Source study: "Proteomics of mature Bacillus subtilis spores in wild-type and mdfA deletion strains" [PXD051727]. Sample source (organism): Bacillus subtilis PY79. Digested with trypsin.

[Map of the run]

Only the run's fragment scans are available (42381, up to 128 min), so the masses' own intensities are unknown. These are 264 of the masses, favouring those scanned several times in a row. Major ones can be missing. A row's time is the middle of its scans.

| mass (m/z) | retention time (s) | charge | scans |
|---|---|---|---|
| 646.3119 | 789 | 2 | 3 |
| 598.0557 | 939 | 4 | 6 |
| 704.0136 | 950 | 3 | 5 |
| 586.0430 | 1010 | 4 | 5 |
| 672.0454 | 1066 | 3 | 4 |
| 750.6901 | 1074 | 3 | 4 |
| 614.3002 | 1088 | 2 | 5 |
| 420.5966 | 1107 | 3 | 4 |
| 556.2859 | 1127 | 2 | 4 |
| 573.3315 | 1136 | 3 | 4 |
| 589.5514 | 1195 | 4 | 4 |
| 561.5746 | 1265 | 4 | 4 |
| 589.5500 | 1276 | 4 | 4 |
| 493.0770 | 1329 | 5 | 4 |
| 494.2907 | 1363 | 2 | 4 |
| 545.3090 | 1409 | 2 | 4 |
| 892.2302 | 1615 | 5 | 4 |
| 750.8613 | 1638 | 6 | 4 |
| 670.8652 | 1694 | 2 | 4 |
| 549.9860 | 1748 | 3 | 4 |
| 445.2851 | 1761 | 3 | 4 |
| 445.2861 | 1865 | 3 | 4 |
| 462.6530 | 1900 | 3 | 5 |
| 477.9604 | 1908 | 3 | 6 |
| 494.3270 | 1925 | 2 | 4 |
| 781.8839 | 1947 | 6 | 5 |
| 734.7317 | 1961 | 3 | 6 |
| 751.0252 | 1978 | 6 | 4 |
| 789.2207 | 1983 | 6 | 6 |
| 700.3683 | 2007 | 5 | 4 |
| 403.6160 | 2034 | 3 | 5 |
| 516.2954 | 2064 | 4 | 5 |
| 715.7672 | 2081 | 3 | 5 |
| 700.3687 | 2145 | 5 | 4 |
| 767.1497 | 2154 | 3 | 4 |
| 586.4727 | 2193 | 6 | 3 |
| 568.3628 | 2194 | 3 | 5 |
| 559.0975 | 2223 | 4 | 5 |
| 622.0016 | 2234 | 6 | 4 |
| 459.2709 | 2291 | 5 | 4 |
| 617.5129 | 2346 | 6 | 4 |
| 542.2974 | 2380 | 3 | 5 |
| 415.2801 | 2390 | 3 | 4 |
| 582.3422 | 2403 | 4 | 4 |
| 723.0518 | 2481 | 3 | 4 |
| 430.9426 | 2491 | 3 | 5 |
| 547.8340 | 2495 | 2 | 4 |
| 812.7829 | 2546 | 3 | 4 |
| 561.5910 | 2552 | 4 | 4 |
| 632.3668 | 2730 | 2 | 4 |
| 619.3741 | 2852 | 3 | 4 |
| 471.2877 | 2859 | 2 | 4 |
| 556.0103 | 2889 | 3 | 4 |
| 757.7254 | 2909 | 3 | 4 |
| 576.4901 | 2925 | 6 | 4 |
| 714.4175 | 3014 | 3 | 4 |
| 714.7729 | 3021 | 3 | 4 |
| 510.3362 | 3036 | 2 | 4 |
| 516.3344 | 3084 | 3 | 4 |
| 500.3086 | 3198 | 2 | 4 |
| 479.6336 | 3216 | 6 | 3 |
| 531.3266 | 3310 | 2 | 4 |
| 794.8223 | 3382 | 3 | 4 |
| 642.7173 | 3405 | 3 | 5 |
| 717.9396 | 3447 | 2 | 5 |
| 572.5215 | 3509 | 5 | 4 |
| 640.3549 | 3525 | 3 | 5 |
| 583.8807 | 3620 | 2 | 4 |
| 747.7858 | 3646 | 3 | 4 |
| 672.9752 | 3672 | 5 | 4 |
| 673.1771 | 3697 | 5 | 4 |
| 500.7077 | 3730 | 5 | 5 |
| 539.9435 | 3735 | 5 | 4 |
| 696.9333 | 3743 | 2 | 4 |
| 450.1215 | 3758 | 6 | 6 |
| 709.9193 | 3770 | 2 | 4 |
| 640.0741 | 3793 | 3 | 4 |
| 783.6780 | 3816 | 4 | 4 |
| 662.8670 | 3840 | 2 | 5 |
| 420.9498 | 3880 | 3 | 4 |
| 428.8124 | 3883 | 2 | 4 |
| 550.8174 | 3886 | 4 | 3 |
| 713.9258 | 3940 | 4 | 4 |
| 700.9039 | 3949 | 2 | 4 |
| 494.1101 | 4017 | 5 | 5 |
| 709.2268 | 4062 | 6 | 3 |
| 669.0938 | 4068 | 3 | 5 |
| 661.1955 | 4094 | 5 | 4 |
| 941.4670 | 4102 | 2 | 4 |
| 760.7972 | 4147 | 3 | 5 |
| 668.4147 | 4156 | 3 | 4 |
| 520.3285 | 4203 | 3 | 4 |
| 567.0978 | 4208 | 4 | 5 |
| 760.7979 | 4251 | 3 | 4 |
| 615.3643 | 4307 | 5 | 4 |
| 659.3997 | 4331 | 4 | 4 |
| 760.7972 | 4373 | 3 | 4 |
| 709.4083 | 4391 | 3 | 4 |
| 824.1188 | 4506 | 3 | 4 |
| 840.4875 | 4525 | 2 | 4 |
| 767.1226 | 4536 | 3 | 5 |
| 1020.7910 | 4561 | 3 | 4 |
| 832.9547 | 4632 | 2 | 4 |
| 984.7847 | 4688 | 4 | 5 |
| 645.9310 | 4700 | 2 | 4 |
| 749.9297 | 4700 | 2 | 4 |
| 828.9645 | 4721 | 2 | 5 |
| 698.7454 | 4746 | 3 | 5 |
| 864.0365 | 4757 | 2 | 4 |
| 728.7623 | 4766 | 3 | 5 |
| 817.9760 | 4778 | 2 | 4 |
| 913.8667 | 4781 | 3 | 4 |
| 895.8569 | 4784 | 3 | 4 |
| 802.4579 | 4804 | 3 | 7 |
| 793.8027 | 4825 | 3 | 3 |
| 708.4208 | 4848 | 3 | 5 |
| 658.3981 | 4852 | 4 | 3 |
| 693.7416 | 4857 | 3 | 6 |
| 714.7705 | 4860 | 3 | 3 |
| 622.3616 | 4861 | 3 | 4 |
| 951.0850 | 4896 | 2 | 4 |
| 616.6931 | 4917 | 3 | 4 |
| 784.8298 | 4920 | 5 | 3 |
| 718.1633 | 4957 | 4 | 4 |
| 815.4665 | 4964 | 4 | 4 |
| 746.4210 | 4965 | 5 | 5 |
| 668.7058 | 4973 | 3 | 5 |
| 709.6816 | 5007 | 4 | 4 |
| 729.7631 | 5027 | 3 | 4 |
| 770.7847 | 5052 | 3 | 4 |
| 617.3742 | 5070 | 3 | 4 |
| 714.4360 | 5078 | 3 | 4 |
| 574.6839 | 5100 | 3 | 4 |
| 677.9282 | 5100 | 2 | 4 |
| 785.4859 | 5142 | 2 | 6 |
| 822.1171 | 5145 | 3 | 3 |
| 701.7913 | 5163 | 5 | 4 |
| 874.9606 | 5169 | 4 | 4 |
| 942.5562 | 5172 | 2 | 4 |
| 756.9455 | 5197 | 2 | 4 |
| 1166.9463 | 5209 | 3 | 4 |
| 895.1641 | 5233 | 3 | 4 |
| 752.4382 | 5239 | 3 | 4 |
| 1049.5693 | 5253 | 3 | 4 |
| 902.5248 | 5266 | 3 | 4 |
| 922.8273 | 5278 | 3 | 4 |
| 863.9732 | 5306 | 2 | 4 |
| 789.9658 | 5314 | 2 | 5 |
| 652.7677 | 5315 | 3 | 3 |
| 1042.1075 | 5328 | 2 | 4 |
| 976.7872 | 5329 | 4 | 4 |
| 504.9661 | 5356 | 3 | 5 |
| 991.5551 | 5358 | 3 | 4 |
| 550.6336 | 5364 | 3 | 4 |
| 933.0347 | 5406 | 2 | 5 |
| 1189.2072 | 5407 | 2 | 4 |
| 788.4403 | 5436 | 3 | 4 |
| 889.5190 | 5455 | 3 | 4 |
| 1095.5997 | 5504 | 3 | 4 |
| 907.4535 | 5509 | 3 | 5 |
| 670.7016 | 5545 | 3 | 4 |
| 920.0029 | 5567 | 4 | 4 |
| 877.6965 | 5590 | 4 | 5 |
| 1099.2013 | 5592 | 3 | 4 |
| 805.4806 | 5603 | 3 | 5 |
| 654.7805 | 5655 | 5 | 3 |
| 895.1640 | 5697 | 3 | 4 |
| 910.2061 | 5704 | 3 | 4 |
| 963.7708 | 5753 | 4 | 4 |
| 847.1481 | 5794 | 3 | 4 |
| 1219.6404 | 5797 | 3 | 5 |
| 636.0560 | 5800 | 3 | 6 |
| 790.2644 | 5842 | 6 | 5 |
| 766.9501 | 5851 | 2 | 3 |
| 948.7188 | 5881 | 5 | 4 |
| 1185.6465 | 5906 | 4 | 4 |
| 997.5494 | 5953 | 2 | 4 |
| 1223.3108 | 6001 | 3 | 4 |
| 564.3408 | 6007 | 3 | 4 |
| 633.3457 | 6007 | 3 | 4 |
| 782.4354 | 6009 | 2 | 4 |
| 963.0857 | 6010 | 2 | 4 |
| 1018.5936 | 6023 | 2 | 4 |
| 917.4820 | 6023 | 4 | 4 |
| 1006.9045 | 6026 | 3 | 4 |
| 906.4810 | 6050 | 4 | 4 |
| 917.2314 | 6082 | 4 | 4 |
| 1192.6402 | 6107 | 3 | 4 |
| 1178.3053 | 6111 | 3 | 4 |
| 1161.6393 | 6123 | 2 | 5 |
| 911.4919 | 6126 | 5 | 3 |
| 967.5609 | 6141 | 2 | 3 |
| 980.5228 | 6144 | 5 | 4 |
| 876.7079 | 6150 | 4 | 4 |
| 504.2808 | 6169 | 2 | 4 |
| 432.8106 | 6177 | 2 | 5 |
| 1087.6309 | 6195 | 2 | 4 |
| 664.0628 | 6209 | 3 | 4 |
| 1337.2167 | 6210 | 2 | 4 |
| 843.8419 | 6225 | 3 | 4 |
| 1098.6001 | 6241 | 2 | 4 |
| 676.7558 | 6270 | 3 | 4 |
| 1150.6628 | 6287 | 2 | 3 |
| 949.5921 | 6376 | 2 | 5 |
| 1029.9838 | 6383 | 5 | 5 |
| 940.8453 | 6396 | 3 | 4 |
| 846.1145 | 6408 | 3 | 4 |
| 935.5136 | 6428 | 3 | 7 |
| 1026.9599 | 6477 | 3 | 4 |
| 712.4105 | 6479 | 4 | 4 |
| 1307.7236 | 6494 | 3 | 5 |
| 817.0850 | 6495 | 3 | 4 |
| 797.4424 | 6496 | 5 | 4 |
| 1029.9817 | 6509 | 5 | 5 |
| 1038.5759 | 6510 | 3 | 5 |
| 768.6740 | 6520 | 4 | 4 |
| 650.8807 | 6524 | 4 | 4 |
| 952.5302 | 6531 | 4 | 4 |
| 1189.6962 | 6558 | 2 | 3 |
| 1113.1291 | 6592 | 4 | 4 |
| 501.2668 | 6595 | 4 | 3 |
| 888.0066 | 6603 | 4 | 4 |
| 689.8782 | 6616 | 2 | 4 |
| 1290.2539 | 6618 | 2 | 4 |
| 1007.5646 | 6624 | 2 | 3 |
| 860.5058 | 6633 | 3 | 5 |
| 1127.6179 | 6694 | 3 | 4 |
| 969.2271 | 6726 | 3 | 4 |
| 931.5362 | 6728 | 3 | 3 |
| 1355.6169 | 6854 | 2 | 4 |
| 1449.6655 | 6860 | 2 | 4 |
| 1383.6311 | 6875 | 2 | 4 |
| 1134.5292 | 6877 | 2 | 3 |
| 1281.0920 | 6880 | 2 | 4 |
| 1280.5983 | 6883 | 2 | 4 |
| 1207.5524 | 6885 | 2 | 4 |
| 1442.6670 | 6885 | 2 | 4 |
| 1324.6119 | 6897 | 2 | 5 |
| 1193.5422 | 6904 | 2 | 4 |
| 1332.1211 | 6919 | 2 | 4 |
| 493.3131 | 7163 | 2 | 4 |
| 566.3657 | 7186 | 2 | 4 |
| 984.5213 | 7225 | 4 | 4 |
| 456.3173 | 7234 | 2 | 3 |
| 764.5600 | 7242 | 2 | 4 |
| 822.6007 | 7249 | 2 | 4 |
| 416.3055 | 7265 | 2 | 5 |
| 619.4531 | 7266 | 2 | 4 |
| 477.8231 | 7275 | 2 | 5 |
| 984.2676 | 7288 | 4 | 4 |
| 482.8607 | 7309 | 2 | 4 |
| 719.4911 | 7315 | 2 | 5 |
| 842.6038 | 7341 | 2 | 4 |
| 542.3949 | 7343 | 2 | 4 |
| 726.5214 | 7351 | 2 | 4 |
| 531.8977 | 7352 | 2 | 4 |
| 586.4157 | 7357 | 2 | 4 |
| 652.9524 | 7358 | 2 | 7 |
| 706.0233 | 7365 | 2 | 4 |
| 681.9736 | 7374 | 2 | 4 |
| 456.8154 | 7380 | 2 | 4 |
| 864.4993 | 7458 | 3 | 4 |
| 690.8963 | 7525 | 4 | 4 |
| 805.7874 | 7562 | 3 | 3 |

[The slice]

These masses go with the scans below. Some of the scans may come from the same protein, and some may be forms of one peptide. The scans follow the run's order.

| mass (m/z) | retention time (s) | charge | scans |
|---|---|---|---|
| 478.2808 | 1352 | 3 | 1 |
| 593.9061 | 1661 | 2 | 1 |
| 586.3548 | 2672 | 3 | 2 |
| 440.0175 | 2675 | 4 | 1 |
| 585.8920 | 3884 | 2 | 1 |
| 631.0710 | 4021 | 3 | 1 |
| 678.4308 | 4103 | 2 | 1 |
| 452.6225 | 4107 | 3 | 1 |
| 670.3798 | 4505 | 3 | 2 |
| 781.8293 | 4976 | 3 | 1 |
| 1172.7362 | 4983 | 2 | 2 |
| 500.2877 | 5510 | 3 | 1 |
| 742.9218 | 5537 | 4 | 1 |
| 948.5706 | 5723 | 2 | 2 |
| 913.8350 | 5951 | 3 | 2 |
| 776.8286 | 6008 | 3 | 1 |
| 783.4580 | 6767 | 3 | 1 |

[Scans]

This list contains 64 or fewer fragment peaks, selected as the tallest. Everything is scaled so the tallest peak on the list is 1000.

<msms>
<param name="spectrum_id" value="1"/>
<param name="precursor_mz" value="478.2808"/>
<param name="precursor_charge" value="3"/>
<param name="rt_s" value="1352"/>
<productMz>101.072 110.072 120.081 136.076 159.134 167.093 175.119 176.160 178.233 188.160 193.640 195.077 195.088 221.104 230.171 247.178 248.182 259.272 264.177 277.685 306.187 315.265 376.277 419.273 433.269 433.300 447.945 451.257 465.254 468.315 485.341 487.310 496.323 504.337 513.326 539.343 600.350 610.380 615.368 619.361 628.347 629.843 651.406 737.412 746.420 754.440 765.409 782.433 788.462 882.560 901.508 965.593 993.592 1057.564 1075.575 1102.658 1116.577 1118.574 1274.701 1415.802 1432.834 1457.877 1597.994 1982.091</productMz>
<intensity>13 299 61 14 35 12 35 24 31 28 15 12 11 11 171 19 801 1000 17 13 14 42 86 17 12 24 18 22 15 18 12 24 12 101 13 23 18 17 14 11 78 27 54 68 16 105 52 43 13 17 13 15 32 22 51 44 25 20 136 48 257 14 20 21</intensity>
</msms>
Candidate: [+229.1629]-RVC[+57.0215]HFQK[+229.1629] [secure]
Protein: Molybdopterin molybdenumtransferase (moeA, O31703)
Annotated peaks:
imm(H): 110.072
parent: 1432.834
cleaved tag: 230.171
a4: 754.440
y2: 504.337
y1: 376.277
b3-17: 628.347
imm(F): 120.081
y3: 651.406
b4-17: 765.409
b4: 782.433
y2-17: 487.310
b6: 1057.564
b2-17: 468.315
b5^2: 465.254
b1^2: 193.640
imm(Q): 101.072
y4: 788.462
b2: 485.341

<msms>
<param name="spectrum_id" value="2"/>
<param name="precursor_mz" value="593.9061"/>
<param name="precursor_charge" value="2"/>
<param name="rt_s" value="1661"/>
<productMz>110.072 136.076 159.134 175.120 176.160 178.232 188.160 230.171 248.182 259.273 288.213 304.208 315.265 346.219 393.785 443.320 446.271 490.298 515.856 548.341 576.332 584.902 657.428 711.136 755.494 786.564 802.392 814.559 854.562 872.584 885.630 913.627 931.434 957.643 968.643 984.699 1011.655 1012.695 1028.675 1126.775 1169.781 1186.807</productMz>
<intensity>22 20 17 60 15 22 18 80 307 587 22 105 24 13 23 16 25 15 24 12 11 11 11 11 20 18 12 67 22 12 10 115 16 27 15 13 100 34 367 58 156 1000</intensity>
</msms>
Candidate: [+229.1629]-GK[+229.1629]GIVVR [probable]
Protein: Cell shape-determining protein MreB (mreB, Q01465)
Annotated peaks:
parent: 1186.807
b5: 913.627
cleaved tag: 230.171
b4: 814.559
y1: 175.120
b6: 1012.695
a4: 786.564
a6: 984.699
parent-18^2: 584.902
a5: 885.630

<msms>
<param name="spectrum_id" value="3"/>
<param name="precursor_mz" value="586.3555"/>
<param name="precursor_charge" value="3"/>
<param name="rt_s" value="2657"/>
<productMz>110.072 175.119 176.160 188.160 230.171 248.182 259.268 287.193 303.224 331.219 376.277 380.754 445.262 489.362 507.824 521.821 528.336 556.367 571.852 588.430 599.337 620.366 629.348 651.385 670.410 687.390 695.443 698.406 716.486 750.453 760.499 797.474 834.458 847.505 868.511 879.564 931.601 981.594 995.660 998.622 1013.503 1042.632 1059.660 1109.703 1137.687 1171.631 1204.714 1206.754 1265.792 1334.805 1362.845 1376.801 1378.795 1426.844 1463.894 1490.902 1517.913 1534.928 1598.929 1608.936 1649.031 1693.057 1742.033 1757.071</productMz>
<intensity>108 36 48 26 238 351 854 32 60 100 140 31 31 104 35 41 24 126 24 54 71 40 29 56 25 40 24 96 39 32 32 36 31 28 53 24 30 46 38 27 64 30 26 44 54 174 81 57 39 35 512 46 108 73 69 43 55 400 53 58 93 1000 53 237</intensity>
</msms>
Candidate: [+229.1629]-TPGNVVALRPM[+15.9949]K[+229.1629] [probable]
Protein: Cell shape-determining protein MreB (mreB, Q01465)
Annotated peaks:
y11-64: 1362.845
cleaved tag: 230.171
y1: 376.277
y3-64: 556.367
b1: 331.219
b5: 698.406
y11: 1426.844
b4: 599.337
a1: 303.224
b9: 1137.687
b7: 868.511
b8: 981.594
a9: 1109.703
y7-17^2: 521.821
y3: 620.366
y10-64: 1265.792
y7-64: 995.660
b6: 797.474
y7-17: 1042.632
y7: 1059.660
a5: 670.410

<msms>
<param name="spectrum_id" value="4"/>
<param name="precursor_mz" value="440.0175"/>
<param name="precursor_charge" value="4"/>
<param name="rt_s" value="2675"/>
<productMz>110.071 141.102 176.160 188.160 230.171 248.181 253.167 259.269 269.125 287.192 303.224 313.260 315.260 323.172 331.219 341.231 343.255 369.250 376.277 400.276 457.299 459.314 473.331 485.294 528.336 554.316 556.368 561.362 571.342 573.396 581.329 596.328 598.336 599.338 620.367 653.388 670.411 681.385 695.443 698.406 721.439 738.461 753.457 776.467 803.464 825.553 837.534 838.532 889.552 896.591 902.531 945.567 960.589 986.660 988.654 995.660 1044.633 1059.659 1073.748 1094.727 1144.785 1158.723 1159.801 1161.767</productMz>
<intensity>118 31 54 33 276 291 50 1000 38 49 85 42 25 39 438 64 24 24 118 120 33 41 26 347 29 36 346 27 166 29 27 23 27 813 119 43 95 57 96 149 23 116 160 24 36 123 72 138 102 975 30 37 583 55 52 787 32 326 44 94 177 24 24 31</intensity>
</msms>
The same neutral mass as scan 3, at another charge and at about the same time. Recurring here: scan 3's b1, b4, b5, y1, y3 and y7.
Candidate: [+229.1629]-TPGNVVALRPM[+15.9949]K[+229.1629] [secure]
Protein: Cell shape-determining protein MreB (mreB, Q01465)
Annotated peaks:
y6-64: 896.591
b4: 599.338
y7-64: 995.660
y6: 960.589
b1: 331.219
b3: 485.294
y3-64: 556.368
y7: 1059.659
cleaved tag: 230.171
a4: 571.342
b5: 698.406
y5-64: 825.553
a2: 400.276
y3: 620.367
y1: 376.277
y5: 889.552
a5: 670.411
y8-64: 1094.727
a1: 303.224
internal ALR: 341.231
b5-17: 681.385
y2-64: 459.314
internal PGN: 269.125
a3: 457.299
b4-18: 581.329
y8: 1158.723
y4: 776.467

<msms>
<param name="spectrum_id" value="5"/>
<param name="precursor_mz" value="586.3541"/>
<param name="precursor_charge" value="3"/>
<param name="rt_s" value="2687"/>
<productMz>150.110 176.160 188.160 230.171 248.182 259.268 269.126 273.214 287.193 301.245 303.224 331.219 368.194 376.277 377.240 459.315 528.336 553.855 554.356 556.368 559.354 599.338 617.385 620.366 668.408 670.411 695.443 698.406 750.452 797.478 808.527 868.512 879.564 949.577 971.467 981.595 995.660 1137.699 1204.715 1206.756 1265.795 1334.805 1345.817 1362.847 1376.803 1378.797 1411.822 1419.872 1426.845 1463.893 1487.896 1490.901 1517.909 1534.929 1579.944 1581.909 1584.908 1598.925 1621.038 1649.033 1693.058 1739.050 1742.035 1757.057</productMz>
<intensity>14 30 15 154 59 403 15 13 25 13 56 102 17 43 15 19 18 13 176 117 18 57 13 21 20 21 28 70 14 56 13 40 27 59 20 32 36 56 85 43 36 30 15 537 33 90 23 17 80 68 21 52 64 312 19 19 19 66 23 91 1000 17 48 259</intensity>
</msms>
The same neutral mass as scan 4, at another charge and at about the same time. Recurring here: scan 4's b1, b4, b5, y1 and y3.
Candidate: [+229.1629]-TPGNVVALRPM[+15.9949]K[+229.1629] [probable]
Protein: Cell shape-determining protein MreB (mreB, Q01465)
Annotated peaks:
y11-64: 1362.847
parent: 1757.057
cleaved tag: 230.171
y3-64: 556.368
b1: 331.219
y11: 1426.845
b5: 698.406
b4: 599.338
b6: 797.478
b9: 1137.699
a1: 303.224
y1: 376.277
b7: 868.512
y10-64: 1265.795
y7-64: 995.660
b8: 981.595
a5: 670.411
y3: 620.366
y2-64: 459.315

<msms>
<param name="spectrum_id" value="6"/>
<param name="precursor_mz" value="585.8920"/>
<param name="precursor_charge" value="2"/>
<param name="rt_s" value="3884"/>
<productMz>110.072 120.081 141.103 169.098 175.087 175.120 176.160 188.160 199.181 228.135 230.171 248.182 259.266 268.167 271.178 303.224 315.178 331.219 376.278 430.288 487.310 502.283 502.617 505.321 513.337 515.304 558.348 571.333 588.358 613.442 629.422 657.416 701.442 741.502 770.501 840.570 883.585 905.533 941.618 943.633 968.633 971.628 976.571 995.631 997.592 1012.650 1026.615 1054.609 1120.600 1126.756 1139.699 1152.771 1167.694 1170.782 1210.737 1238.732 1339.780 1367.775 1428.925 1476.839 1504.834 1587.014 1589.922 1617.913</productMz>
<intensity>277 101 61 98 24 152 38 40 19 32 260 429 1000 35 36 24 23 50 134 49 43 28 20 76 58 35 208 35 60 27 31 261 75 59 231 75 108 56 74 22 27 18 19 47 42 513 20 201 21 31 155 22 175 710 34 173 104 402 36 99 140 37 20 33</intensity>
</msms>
Candidate: [+229.1629]-TVQVLLIR [secure]
Protein: Molybdopterin molybdenumtransferase (moeA, O31703)
Annotated peaks:
parent: 1170.782
b4: 657.416
cleaved tag: 230.171
b5: 770.501
b3: 558.348
y1: 175.120
b6: 883.585
y7: 840.570
y6: 741.502
b1: 331.219
b2: 430.288
y2-17: 271.178
a4: 629.422
y5: 613.442
a1: 303.224

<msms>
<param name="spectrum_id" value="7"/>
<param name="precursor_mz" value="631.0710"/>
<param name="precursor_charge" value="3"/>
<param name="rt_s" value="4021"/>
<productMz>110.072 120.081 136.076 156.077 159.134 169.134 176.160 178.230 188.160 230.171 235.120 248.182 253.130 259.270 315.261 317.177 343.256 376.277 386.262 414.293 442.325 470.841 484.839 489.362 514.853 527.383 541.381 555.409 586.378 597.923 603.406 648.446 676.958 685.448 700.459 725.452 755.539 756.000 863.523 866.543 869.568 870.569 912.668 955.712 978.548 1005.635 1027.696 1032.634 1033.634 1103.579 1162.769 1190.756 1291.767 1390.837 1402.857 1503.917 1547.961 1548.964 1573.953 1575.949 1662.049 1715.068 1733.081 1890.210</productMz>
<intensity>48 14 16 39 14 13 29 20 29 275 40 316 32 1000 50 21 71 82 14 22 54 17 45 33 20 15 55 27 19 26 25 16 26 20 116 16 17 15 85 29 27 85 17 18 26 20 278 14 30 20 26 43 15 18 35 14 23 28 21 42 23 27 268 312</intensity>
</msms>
Candidate: [+229.1629]-LVLK[+229.1629]DYPNLK[+229.1629] selected as M+1 [secure]
Protein: Probable tRNA sulfurtransferase (thiI, O34595)
Annotated peaks:
parent: 1890.210
b5: 1027.696
cleaved tag: 230.171
y4: 700.459
y5: 863.523
y1: 376.277
b1: 343.256
b2: 442.325
a1: 315.261
b6: 1190.756
y2: 489.362
y9 13C: 1548.964
b3: 555.409
a6: 1162.769
y6: 978.548
y3: 603.406
y9: 1547.961
internal VLK[+229.1629]D: 685.448
y3-17: 586.378
b4: 912.668
imm(Y): 136.076

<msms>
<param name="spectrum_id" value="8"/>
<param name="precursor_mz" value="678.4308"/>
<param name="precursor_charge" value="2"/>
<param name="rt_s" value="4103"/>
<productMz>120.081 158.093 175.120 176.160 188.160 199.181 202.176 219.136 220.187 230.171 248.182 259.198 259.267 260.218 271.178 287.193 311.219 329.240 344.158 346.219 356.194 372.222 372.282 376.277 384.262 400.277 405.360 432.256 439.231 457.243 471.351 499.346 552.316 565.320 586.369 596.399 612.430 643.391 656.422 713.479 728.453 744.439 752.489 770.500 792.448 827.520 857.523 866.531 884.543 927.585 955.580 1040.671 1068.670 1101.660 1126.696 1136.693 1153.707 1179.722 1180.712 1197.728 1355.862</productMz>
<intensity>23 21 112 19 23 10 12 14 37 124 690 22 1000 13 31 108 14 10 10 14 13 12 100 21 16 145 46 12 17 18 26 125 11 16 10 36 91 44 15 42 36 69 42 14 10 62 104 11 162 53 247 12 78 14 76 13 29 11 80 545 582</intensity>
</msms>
Candidate: [+229.1629]-GIVLTGGGALLR [secure]
Protein: Cell shape-determining protein MreB (mreB, Q01465)
Annotated peaks:
parent: 1355.862
b9: 955.580
b8: 884.543
b2: 400.277
b3: 499.346
cleaved tag: 230.171
y1: 175.120
b1: 287.193
y9: 857.523
a2: 372.282
b4: 612.430
b10: 1068.670
y8: 744.439
b7: 827.520
a9: 927.585
y7: 643.391
b6-18: 752.489
b5: 713.479
y2-17: 271.178
a3: 471.351
a1: 259.198
y1-17: 158.093
y3-17: 384.262
b6: 770.500
a10: 1040.671
b8-18: 866.531
y6: 586.369

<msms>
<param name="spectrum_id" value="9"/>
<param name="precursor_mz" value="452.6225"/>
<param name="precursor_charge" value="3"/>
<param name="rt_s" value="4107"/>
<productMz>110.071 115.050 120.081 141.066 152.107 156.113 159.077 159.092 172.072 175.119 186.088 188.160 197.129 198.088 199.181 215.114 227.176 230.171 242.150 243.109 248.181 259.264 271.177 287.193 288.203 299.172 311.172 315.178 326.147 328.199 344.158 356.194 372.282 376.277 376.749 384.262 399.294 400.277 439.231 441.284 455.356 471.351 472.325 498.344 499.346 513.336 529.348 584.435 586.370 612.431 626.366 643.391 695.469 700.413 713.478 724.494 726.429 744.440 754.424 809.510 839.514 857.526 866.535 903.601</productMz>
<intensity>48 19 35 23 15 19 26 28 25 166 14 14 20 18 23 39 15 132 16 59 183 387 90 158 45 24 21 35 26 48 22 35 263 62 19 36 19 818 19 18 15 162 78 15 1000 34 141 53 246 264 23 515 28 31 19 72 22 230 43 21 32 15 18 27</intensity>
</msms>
The same neutral mass as scan 8, at another charge and at about the same time. The peaks in common include scan 8's b3, b4, b5, y1, y6, y7, y8 and y9.
Candidate: [+229.1629]-GIVLTGGGALLR [secure]
Protein: Cell shape-determining protein MreB (mreB, Q01465)
Annotated peaks:
b3: 499.346
b2: 400.277
y7: 643.391
b4: 612.431
a2: 372.282
y6: 586.370
y8: 744.440
y1: 175.119
a3: 471.351
b1: 287.193
y5: 529.348
cleaved tag: 230.171
y2-17: 271.177
y4: 472.325
internal GGGA: 243.109
a4: 584.435
y2: 288.203
y3-17: 384.262
y9-18: 839.514
b5-18: 695.469
internal TG: 159.077
internal GGG: 172.072
internal GGAL: 299.172
internal TG-18: 141.066
internal LL-28: 199.181
y7-17: 626.366
y8-18: 726.429
b7-18: 809.510
internal GG: 115.050
b5: 713.478
b8-18: 866.535
internal GAL: 242.150
internal LL: 227.176
y9: 857.526
internal GGA: 186.088

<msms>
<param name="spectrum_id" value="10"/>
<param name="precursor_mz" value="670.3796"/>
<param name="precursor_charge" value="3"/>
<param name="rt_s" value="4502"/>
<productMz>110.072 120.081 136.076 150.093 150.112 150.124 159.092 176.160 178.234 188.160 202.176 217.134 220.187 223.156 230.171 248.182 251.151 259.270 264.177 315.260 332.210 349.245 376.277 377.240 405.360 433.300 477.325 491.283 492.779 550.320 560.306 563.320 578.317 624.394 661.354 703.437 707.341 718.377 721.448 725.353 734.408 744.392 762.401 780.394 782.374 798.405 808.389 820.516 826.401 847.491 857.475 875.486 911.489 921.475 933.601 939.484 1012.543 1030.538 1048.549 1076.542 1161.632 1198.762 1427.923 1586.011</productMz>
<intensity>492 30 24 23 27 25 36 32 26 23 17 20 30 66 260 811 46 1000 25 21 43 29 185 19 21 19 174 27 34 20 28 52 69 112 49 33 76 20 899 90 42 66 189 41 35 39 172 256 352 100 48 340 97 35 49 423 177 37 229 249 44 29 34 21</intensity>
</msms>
Candidate: [+229.1629]-FGGSM[+15.9949]TLHIVPFTK[+229.1629] [secure]
Protein: Probable tRNA sulfurtransferase (thiI, O34595)
Annotated peaks:
y4: 721.448
imm(H): 110.072
b7: 939.484
b6: 826.401
b7-64: 875.486
cleaved tag: 230.171
y5: 820.516
b8: 1076.542
a8: 1048.549
b6-64: 762.401
y1: 376.277
b8-64: 1012.543
y2: 477.325
b6-18: 808.389
y3: 624.394
a7: 911.489
b5: 725.353
b5-18: 707.341
b4: 578.317
internal LH-28: 223.156
y6: 933.601
b5-64: 661.354
internal LH: 251.151
a6: 798.405
b7-18: 921.475
y4-18: 703.437
imm(F): 120.081
a1: 349.245
b4-18: 560.306
b3: 491.283
a4: 550.320
b1: 377.240

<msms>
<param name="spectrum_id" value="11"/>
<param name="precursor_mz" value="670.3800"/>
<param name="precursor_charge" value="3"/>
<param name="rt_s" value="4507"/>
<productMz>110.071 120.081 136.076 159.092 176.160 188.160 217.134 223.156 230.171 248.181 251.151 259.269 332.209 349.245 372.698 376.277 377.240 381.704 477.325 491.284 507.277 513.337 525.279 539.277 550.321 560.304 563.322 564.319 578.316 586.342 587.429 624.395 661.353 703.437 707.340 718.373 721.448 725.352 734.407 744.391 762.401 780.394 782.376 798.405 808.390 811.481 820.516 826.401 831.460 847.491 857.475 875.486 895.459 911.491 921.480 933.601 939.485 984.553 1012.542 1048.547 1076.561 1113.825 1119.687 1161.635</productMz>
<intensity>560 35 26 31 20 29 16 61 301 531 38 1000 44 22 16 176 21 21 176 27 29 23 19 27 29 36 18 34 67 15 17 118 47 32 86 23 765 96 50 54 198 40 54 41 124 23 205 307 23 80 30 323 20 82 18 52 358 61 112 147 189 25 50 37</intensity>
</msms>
The same precursor as scan 10 and at about the same time. Shared peaks include that scan's b6, b7, y1, y2, y3, y4, y5 and y6.
Candidate: [+229.1629]-FGGSM[+15.9949]TLHIVPFTK[+229.1629] [secure]
Protein: Probable tRNA sulfurtransferase (thiI, O34595)
Annotated peaks:
y4: 721.448
imm(H): 110.071
b7: 939.485
b7-64: 875.486
b6: 826.401
cleaved tag: 230.171
y5: 820.516
b6-64: 762.401
y1: 376.277
y2: 477.325
b6-18: 808.390
y3: 624.395
b8-64: 1012.542
b5: 725.352
b5-18: 707.340
a7: 911.491
b4: 578.316
internal LH-28: 223.156
y6: 933.601
b5-64: 661.353
a6: 798.405
internal LH: 251.151
b4-18: 560.304
imm(F): 120.081
y4-18: 703.437
a4: 550.321
b3: 491.284
a1: 349.245
b1: 377.240
b7-18: 921.480

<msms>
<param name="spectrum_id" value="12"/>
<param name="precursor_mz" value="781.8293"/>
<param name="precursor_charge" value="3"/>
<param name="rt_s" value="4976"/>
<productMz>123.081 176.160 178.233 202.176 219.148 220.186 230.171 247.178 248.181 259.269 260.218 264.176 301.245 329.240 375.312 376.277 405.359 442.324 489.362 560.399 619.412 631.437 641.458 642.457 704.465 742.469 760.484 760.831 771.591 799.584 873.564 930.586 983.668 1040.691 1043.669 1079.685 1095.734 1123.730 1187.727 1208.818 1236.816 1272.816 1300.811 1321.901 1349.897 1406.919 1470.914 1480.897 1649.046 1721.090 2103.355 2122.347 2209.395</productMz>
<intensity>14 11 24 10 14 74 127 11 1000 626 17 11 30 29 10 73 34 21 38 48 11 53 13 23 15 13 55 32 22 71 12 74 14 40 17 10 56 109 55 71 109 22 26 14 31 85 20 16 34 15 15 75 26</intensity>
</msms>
Candidate: [+229.1629]-VLK[+229.1629]PSGM[+15.9949]LIGIEAALK[+229.1629] [secure]
Protein: Uncharacterized methyltransferase YodH (yodH, O34954)
Annotated peaks:
cleaved tag: 230.171
b8-64: 1236.816
b7-64: 1123.730
b10-64: 1406.919
y7: 930.586
y1: 376.277
b3: 799.584
y5: 760.484
b7: 1187.727
y4: 631.437
y3: 560.399
b6: 1040.691
y2: 489.362
b12-64: 1649.046
b9-64: 1349.897
a1: 301.245
b1: 329.240
b8: 1300.811
a3: 771.591
a8: 1272.816
b2: 442.324
b10: 1470.914
y8: 1043.669
y13-64: 1480.897
b5: 983.668
y5-18: 742.469
y6: 873.564

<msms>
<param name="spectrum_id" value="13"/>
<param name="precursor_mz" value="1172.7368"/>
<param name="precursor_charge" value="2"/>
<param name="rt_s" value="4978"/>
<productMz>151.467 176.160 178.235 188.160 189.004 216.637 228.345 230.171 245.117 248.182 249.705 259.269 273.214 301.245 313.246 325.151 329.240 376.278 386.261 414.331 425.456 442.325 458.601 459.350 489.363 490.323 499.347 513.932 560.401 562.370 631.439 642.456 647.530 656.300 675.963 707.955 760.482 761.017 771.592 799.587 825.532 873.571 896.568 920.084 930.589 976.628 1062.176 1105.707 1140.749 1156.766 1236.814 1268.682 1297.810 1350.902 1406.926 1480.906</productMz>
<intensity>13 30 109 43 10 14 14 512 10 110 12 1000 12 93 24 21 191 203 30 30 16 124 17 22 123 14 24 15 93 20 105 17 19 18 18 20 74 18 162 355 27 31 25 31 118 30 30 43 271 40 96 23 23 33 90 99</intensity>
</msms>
Candidate: [+229.1629]-VLK[+229.1629]PSGM[+15.9949]LIGIEAALK[+229.1629] selected as M+1 [secure]
Protein: Uncharacterized methyltransferase YodH (yodH, O34954)
Annotated peaks:
cleaved tag: 230.171
b3: 799.587
y1: 376.278
b1: 329.240
a3: 771.592
b2: 442.325
y2: 489.363
y7: 930.589
y4: 631.439
y13-64: 1480.906
b8-64: 1236.814
a1: 301.245
y3: 560.401
b10-64: 1406.926
y5: 760.482
y9: 1156.766
y6: 873.571
a2: 414.331

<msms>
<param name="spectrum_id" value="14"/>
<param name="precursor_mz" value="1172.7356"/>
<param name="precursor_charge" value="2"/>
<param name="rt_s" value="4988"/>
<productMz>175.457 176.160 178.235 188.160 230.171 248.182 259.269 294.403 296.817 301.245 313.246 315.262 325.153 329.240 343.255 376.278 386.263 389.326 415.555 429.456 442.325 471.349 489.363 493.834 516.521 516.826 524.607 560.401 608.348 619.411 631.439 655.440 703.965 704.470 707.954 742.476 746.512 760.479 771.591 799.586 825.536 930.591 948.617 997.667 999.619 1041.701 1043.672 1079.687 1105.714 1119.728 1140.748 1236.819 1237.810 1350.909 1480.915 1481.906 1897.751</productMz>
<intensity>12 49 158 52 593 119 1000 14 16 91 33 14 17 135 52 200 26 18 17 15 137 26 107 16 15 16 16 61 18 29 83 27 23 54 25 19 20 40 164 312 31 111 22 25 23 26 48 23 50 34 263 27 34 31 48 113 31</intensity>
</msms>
Candidate: [+229.1629]-VLK[+229.1629]PSGM[+15.9949]LIGIEAALK[+229.1629] selected as M+1 [secure]
Protein: Uncharacterized methyltransferase YodH (yodH, O34954)
Annotated peaks:
cleaved tag: 230.171
b3: 799.586
y1: 376.278
a3: 771.591
b2: 442.325
b1: 329.240
y7: 930.591
y2: 489.363
a1: 301.245
y4: 631.439
y3: 560.401
y8: 1043.672
y5: 760.479
internal LK[+229.1629]PS: 655.440
b8-64: 1236.819
y2-18: 471.349
y15-17^2: 999.619
y5-18: 742.476

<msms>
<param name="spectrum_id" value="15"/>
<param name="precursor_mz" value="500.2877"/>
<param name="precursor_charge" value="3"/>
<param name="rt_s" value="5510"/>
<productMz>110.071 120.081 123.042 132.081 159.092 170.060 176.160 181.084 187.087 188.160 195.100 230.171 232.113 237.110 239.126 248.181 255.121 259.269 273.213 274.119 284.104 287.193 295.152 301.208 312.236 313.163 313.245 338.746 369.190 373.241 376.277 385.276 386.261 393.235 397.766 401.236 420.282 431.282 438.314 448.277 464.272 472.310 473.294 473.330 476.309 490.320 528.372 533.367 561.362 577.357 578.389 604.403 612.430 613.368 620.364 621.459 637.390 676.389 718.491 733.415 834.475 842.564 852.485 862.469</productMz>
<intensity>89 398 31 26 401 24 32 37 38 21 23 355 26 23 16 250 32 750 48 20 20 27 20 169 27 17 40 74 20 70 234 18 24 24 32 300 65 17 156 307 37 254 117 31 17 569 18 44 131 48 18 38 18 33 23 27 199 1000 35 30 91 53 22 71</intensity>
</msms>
Candidate: [+229.1629]-AFIDWFNK[+229.1629] [secure]
Protein: Teichoic acids export ATP-binding protein TagH (tagH, P42954)
Annotated peaks:
b4: 676.389
y2: 490.320
imm(W): 159.092
imm(F): 120.081
cleaved tag: 230.171
b2: 448.277
y2-18: 472.310
y1: 376.277
y3: 637.390
b1: 301.208
b3: 561.362
y2-17: 473.294
a5: 834.475
b5: 862.469
a2: 420.282
a1: 273.213
a3: 533.367
y3-17: 620.364

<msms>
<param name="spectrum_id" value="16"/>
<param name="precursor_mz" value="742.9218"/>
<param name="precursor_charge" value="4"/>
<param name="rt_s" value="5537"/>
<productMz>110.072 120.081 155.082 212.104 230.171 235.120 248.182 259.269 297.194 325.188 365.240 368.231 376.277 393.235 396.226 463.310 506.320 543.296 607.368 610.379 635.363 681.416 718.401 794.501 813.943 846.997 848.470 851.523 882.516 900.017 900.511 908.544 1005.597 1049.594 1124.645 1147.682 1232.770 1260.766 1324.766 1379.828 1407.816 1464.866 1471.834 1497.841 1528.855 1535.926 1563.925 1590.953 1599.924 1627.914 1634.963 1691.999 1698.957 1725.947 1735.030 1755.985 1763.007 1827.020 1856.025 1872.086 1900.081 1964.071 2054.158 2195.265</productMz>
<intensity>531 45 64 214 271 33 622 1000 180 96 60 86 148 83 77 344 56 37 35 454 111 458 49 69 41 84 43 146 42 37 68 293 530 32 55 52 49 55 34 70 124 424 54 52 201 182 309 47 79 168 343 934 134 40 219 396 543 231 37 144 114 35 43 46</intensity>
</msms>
Candidate: [+229.1629]-SRYLEMLSLFGVAGAHPGGLAFSK[+229.1629] selected as M+2 [probable]
Protein: Uncharacterized methyltransferase YodH (yodH, O34954)
Annotated peaks:
imm(H): 110.072
y8: 1005.597
y4: 681.416
y3: 610.379
y2: 463.310
y7: 908.544
cleaved tag: 230.171
y17-18: 1827.020
internal PGG: 212.104
y1: 376.277
y6: 851.523
internal PGGL: 325.188
internal PGGLA: 396.226
y5: 794.501
y9-18: 1124.645
y14: 1497.841
imm(F): 120.081
internal PGGLAF: 543.296

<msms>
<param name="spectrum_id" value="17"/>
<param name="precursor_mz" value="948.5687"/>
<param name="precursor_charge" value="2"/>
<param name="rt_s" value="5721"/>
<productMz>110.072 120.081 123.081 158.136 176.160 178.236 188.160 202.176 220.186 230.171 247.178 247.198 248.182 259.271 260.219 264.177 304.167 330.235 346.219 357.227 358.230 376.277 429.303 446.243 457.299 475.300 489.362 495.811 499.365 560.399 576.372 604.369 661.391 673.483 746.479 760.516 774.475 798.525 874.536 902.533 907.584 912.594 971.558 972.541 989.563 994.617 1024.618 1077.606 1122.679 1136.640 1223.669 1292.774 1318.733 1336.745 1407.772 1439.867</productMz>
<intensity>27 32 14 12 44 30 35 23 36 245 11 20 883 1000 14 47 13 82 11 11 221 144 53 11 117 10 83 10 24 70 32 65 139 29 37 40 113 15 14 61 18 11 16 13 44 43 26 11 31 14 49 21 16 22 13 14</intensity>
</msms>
Candidate: [+229.1629]-QVFGIQSFSLAIK[+229.1629] [secure]
Protein: Probable tRNA sulfurtransferase (thiI, O34595)
Annotated peaks:
cleaved tag: 230.171
b1: 358.230
y1: 376.277
b4: 661.391
b2: 457.299
b5: 774.475
y2: 489.362
a1: 330.235
y3: 560.399
b3: 604.369
b6: 902.533
a2: 429.303
b9: 1223.669
b7: 989.563
y7: 994.617
y5: 760.516
a5: 746.479
a3: 576.372
imm(F): 120.081
y8: 1122.679
y4: 673.483
b10: 1336.745
y10: 1292.774
y6: 907.584
b10-18: 1318.733
b7-18: 971.558
b8: 1136.640
a6: 874.536
internal VFG: 304.167
b7-17: 972.541
internal FGIQ: 446.243

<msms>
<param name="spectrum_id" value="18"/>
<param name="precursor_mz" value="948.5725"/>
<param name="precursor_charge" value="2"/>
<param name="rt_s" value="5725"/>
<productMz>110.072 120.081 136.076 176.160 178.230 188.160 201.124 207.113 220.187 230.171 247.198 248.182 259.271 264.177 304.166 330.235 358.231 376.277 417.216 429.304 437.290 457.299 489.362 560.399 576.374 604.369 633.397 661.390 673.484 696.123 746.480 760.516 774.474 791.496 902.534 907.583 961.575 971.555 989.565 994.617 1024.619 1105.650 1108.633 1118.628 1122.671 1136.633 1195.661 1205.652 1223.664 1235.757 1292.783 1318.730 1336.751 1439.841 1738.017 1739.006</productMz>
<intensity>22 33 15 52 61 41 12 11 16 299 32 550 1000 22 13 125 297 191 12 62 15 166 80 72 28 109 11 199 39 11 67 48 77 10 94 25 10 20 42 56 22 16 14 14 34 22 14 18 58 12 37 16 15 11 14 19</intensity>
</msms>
Same precursor as scan 17 and at about the same time. Recurring here: that scan's y2, y3, y4, y5, y6, y7, y8 and y10.
Candidate: [+229.1629]-QVFGIQSFSLAIK[+229.1629] [secure]
Protein: Probable tRNA sulfurtransferase (thiI, O34595)
Annotated peaks:
cleaved tag: 230.171
b1: 358.231
b4: 661.390
y1: 376.277
b2: 457.299
a1: 330.235
b3: 604.369
b6: 902.534
y2: 489.362
b5: 774.474
y3: 560.399
a5: 746.480
a2: 429.304
b9: 1223.664
y7: 994.617
y5: 760.516
b7: 989.565
y4: 673.484
y10: 1292.783
y8: 1122.671
imm(F): 120.081
a3: 576.374
y6: 907.583
b8: 1136.633
b7-18: 971.555
b9-18: 1205.652
y8-17: 1105.650
b10-18: 1318.730
b10: 1336.751
b8-18: 1118.628
a8: 1108.633
internal VFG: 304.166
internal SL: 201.124
y9: 1235.757
y11: 1439.841
a4: 633.397
a7: 961.575

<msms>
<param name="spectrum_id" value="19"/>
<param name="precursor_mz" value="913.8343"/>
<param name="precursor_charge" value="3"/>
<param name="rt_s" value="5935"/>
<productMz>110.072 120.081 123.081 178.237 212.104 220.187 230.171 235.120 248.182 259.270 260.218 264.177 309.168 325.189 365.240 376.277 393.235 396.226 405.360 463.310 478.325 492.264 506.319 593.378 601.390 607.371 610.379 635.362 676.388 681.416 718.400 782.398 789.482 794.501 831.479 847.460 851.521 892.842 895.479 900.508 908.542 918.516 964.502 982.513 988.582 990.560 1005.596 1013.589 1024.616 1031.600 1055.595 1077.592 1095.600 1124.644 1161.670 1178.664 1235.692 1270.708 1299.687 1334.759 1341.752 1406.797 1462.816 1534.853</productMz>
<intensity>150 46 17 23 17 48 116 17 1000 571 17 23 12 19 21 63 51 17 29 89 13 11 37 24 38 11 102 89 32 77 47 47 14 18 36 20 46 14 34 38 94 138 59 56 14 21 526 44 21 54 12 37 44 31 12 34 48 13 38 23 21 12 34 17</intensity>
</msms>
Candidate: [+229.1629]-YLEM[+15.9949]LSLFGVAGAHPGGLAFSK[+229.1629] [secure]
Protein: Uncharacterized methyltransferase YodH (yodH, O34954)
Annotated peaks:
y8: 1005.596
imm(H): 110.072
b6-64: 918.516
cleaved tag: 230.171
y3: 610.379
y7: 908.542
b3: 635.362
y2: 463.310
y4: 681.416
y1: 376.277
b6-18: 964.502
b6: 982.513
b7-64: 1031.600
b1: 393.235
b9-64: 1235.692
b4: 782.398
b4-64: 718.400
y6: 851.521
imm(F): 120.081
b7: 1095.600
b9: 1299.687
b7-18: 1077.592
b2: 506.319
b5-64: 831.479
b8-64: 1178.664
b5: 895.479
b12-64: 1462.816
y9-18: 1124.644
b10-64: 1334.759
a1: 365.240
y12: 1341.752
internal PGGL: 325.189
y5: 794.501
internal PGG: 212.104
internal PGGLA: 396.226
internal HP: 235.120
a2: 478.325
y11: 1270.708
a3: 607.371

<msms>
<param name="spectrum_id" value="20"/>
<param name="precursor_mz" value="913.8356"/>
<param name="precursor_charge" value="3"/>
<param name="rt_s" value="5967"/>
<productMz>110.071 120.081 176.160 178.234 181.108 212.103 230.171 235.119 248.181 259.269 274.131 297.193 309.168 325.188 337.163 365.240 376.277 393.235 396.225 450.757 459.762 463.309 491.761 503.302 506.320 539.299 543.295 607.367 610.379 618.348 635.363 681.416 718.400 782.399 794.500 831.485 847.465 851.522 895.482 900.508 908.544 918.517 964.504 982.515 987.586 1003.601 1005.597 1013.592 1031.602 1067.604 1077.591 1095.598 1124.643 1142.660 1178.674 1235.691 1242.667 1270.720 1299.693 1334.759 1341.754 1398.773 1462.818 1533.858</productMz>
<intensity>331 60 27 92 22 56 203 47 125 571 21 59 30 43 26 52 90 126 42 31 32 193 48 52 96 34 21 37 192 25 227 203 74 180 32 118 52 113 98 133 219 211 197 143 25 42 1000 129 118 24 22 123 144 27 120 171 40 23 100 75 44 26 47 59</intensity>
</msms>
The same precursor as scan 19. The peaks in common include that scan's y3, y4, y5, y6, y7, y8, y11 and y12.
Candidate: [+229.1629]-YLEM[+15.9949]LSLFGVAGAHPGGLAFSK[+229.1629] [secure]
Protein: Uncharacterized methyltransferase YodH (yodH, O34954)
Annotated peaks:
y8: 1005.597
imm(H): 110.071
b3: 635.363
y7: 908.544
b6-64: 918.517
cleaved tag: 230.171
y4: 681.416
b6-18: 964.504
y2: 463.309
y3: 610.379
b4: 782.399
b9-64: 1235.691
y9-18: 1124.643
b6: 982.515
b1: 393.235
b7: 1095.598
b8-64: 1178.674
b5-64: 831.485
b7-64: 1031.602
y6: 851.522
b9: 1299.693
b5: 895.482
b2: 506.320
y1: 376.277
b10-64: 1334.759
b4-64: 718.400
imm(F): 120.081
b13-64: 1533.858
internal PGG: 212.103
a1: 365.240
y8^2: 503.302
b12-64: 1462.818
internal HP: 235.119
y12: 1341.754
internal PGGL: 325.188
internal PGGLA: 396.225
b8: 1242.667
a3: 607.367
y5: 794.500
y9: 1142.660
internal AGAH: 337.163
y8-18: 987.586
a7: 1067.604
y11: 1270.720
b7-18: 1077.591
internal PGGLAF: 543.295

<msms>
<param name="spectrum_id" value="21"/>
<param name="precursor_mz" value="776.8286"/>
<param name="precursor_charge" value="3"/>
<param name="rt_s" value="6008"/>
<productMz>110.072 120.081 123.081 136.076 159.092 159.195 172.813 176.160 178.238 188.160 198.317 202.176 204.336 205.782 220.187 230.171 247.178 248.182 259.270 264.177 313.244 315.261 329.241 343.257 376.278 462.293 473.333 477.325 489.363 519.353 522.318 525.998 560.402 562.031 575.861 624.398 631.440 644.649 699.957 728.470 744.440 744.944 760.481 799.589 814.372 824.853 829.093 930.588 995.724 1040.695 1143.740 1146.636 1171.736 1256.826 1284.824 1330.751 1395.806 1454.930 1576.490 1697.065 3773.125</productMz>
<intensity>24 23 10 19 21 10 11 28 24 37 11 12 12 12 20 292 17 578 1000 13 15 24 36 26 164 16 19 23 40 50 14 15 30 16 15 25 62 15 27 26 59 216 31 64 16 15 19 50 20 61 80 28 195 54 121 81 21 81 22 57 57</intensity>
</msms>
Candidate: [+229.1629]-VLK[+229.1629]PSGMLIGIEAALK[+229.1629] selected as M+1 [secure]
Protein: Uncharacterized methyltransferase YodH (yodH, O34954)
Annotated peaks:
cleaved tag: 230.171
b7: 1171.736
y1: 376.278
b8: 1284.824
b10: 1454.930
a7: 1143.740
b3: 799.589
y4: 631.440
b6: 1040.695
b12: 1697.065
a8: 1256.826
y7: 930.588
y2: 489.363
b1: 329.241
y5: 760.481
y3: 560.402

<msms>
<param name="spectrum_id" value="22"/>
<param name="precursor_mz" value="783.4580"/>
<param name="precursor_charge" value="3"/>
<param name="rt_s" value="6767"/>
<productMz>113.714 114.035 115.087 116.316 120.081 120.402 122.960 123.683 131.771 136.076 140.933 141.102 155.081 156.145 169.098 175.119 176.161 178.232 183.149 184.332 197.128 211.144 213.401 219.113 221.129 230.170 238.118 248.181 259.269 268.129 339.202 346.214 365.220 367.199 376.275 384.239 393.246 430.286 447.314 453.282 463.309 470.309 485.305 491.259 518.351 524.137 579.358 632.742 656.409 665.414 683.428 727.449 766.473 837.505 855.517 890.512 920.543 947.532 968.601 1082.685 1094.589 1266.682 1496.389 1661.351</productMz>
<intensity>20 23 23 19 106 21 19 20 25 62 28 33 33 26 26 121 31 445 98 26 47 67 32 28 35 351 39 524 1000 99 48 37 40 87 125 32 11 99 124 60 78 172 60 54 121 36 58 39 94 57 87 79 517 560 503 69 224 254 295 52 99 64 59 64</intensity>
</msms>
Candidate: [+229.1629]-VTPGVTALLATFGYASVPVVR selected as M+1 [secure]
Protein: Molybdopterin molybdenumtransferase (moeA, O31703)
Annotated peaks:
b7-18: 837.505
b6-18: 766.473
b7: 855.517
cleaved tag: 230.170
b8: 968.601
y9: 947.532
y4: 470.309
y1: 175.119
imm(F): 120.081
b2: 430.286
y10: 1094.589
y6: 656.409
b5: 683.428
y7: 727.449
y8: 890.512
y12: 1266.682
imm(Y): 136.076
y4-17: 453.282
b5-18: 665.414
internal VP: 197.128
internal PG: 155.081

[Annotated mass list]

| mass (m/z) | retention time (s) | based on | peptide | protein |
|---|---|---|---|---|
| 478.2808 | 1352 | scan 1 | [+229.1629]-RVC[+57.0215]HFQK[+229.1629] | moeA |
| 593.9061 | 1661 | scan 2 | [+229.1629]-GK[+229.1629]GIVVR | mreB |
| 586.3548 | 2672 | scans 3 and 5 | [+229.1629]-TPGNVVALRPM[+15.9949]K[+229.1629] | mreB |
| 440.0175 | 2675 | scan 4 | [+229.1629]-TPGNVVALRPM[+15.9949]K[+229.1629] | mreB |
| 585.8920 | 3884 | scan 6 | [+229.1629]-TVQVLLIR | moeA |
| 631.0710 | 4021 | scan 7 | [+229.1629]-LVLK[+229.1629]DYPNLK[+229.1629] selected as M+1 | thiI |
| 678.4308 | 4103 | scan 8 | [+229.1629]-GIVLTGGGALLR | mreB |
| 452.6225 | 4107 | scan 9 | [+229.1629]-GIVLTGGGALLR | mreB |
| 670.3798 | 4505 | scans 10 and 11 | [+229.1629]-FGGSM[+15.9949]TLHIVPFTK[+229.1629] | thiI |
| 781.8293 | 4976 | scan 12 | [+229.1629]-VLK[+229.1629]PSGM[+15.9949]LIGIEAALK[+229.1629] | yodH |
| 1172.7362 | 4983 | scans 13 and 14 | [+229.1629]-VLK[+229.1629]PSGM[+15.9949]LIGIEAALK[+229.1629] selected as M+1 | yodH |
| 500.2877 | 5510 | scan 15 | [+229.1629]-AFIDWFNK[+229.1629] | tagH |
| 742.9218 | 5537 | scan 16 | [+229.1629]-SRYLEMLSLFGVAGAHPGGLAFSK[+229.1629] selected as M+2 | yodH |
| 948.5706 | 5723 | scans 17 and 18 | [+229.1629]-QVFGIQSFSLAIK[+229.1629] | thiI |
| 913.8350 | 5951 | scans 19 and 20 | [+229.1629]-YLEM[+15.9949]LSLFGVAGAHPGGLAFSK[+229.1629] | yodH |
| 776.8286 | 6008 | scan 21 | [+229.1629]-VLK[+229.1629]PSGMLIGIEAALK[+229.1629] selected as M+1 | yodH |
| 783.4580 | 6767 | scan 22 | [+229.1629]-VTPGVTALLATFGYASVPVVR selected as M+1 | moeA |

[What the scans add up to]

- Scans 1, 6 and 22: 3 peptides of Molybdopterin molybdenumtransferase (moeA, O31703). These scans cover residues 16-22, 164-184 and 405-412 of its 430 residues.
- Scans 2, 3, 4, 5, 8 and 9: 3 peptides of Cell shape-determining protein MreB (mreB, Q01465). These scans cover residues 24-30, 58-69 and 283-294 of its 337 residues.
- Scans 7, 10, 11, 17 and 18: 3 peptides of Probable tRNA sulfurtransferase (thiI, O34595). These scans cover residues 33-42, 68-80 and 233-246 of its 401 residues.
- Scans 12, 13, 14, 16, 19, 20 and 21: 3 peptides of Uncharacterized methyltransferase YodH (yodH, O34954). These scans cover residues 2-25 and 125-140 of its 233 residues.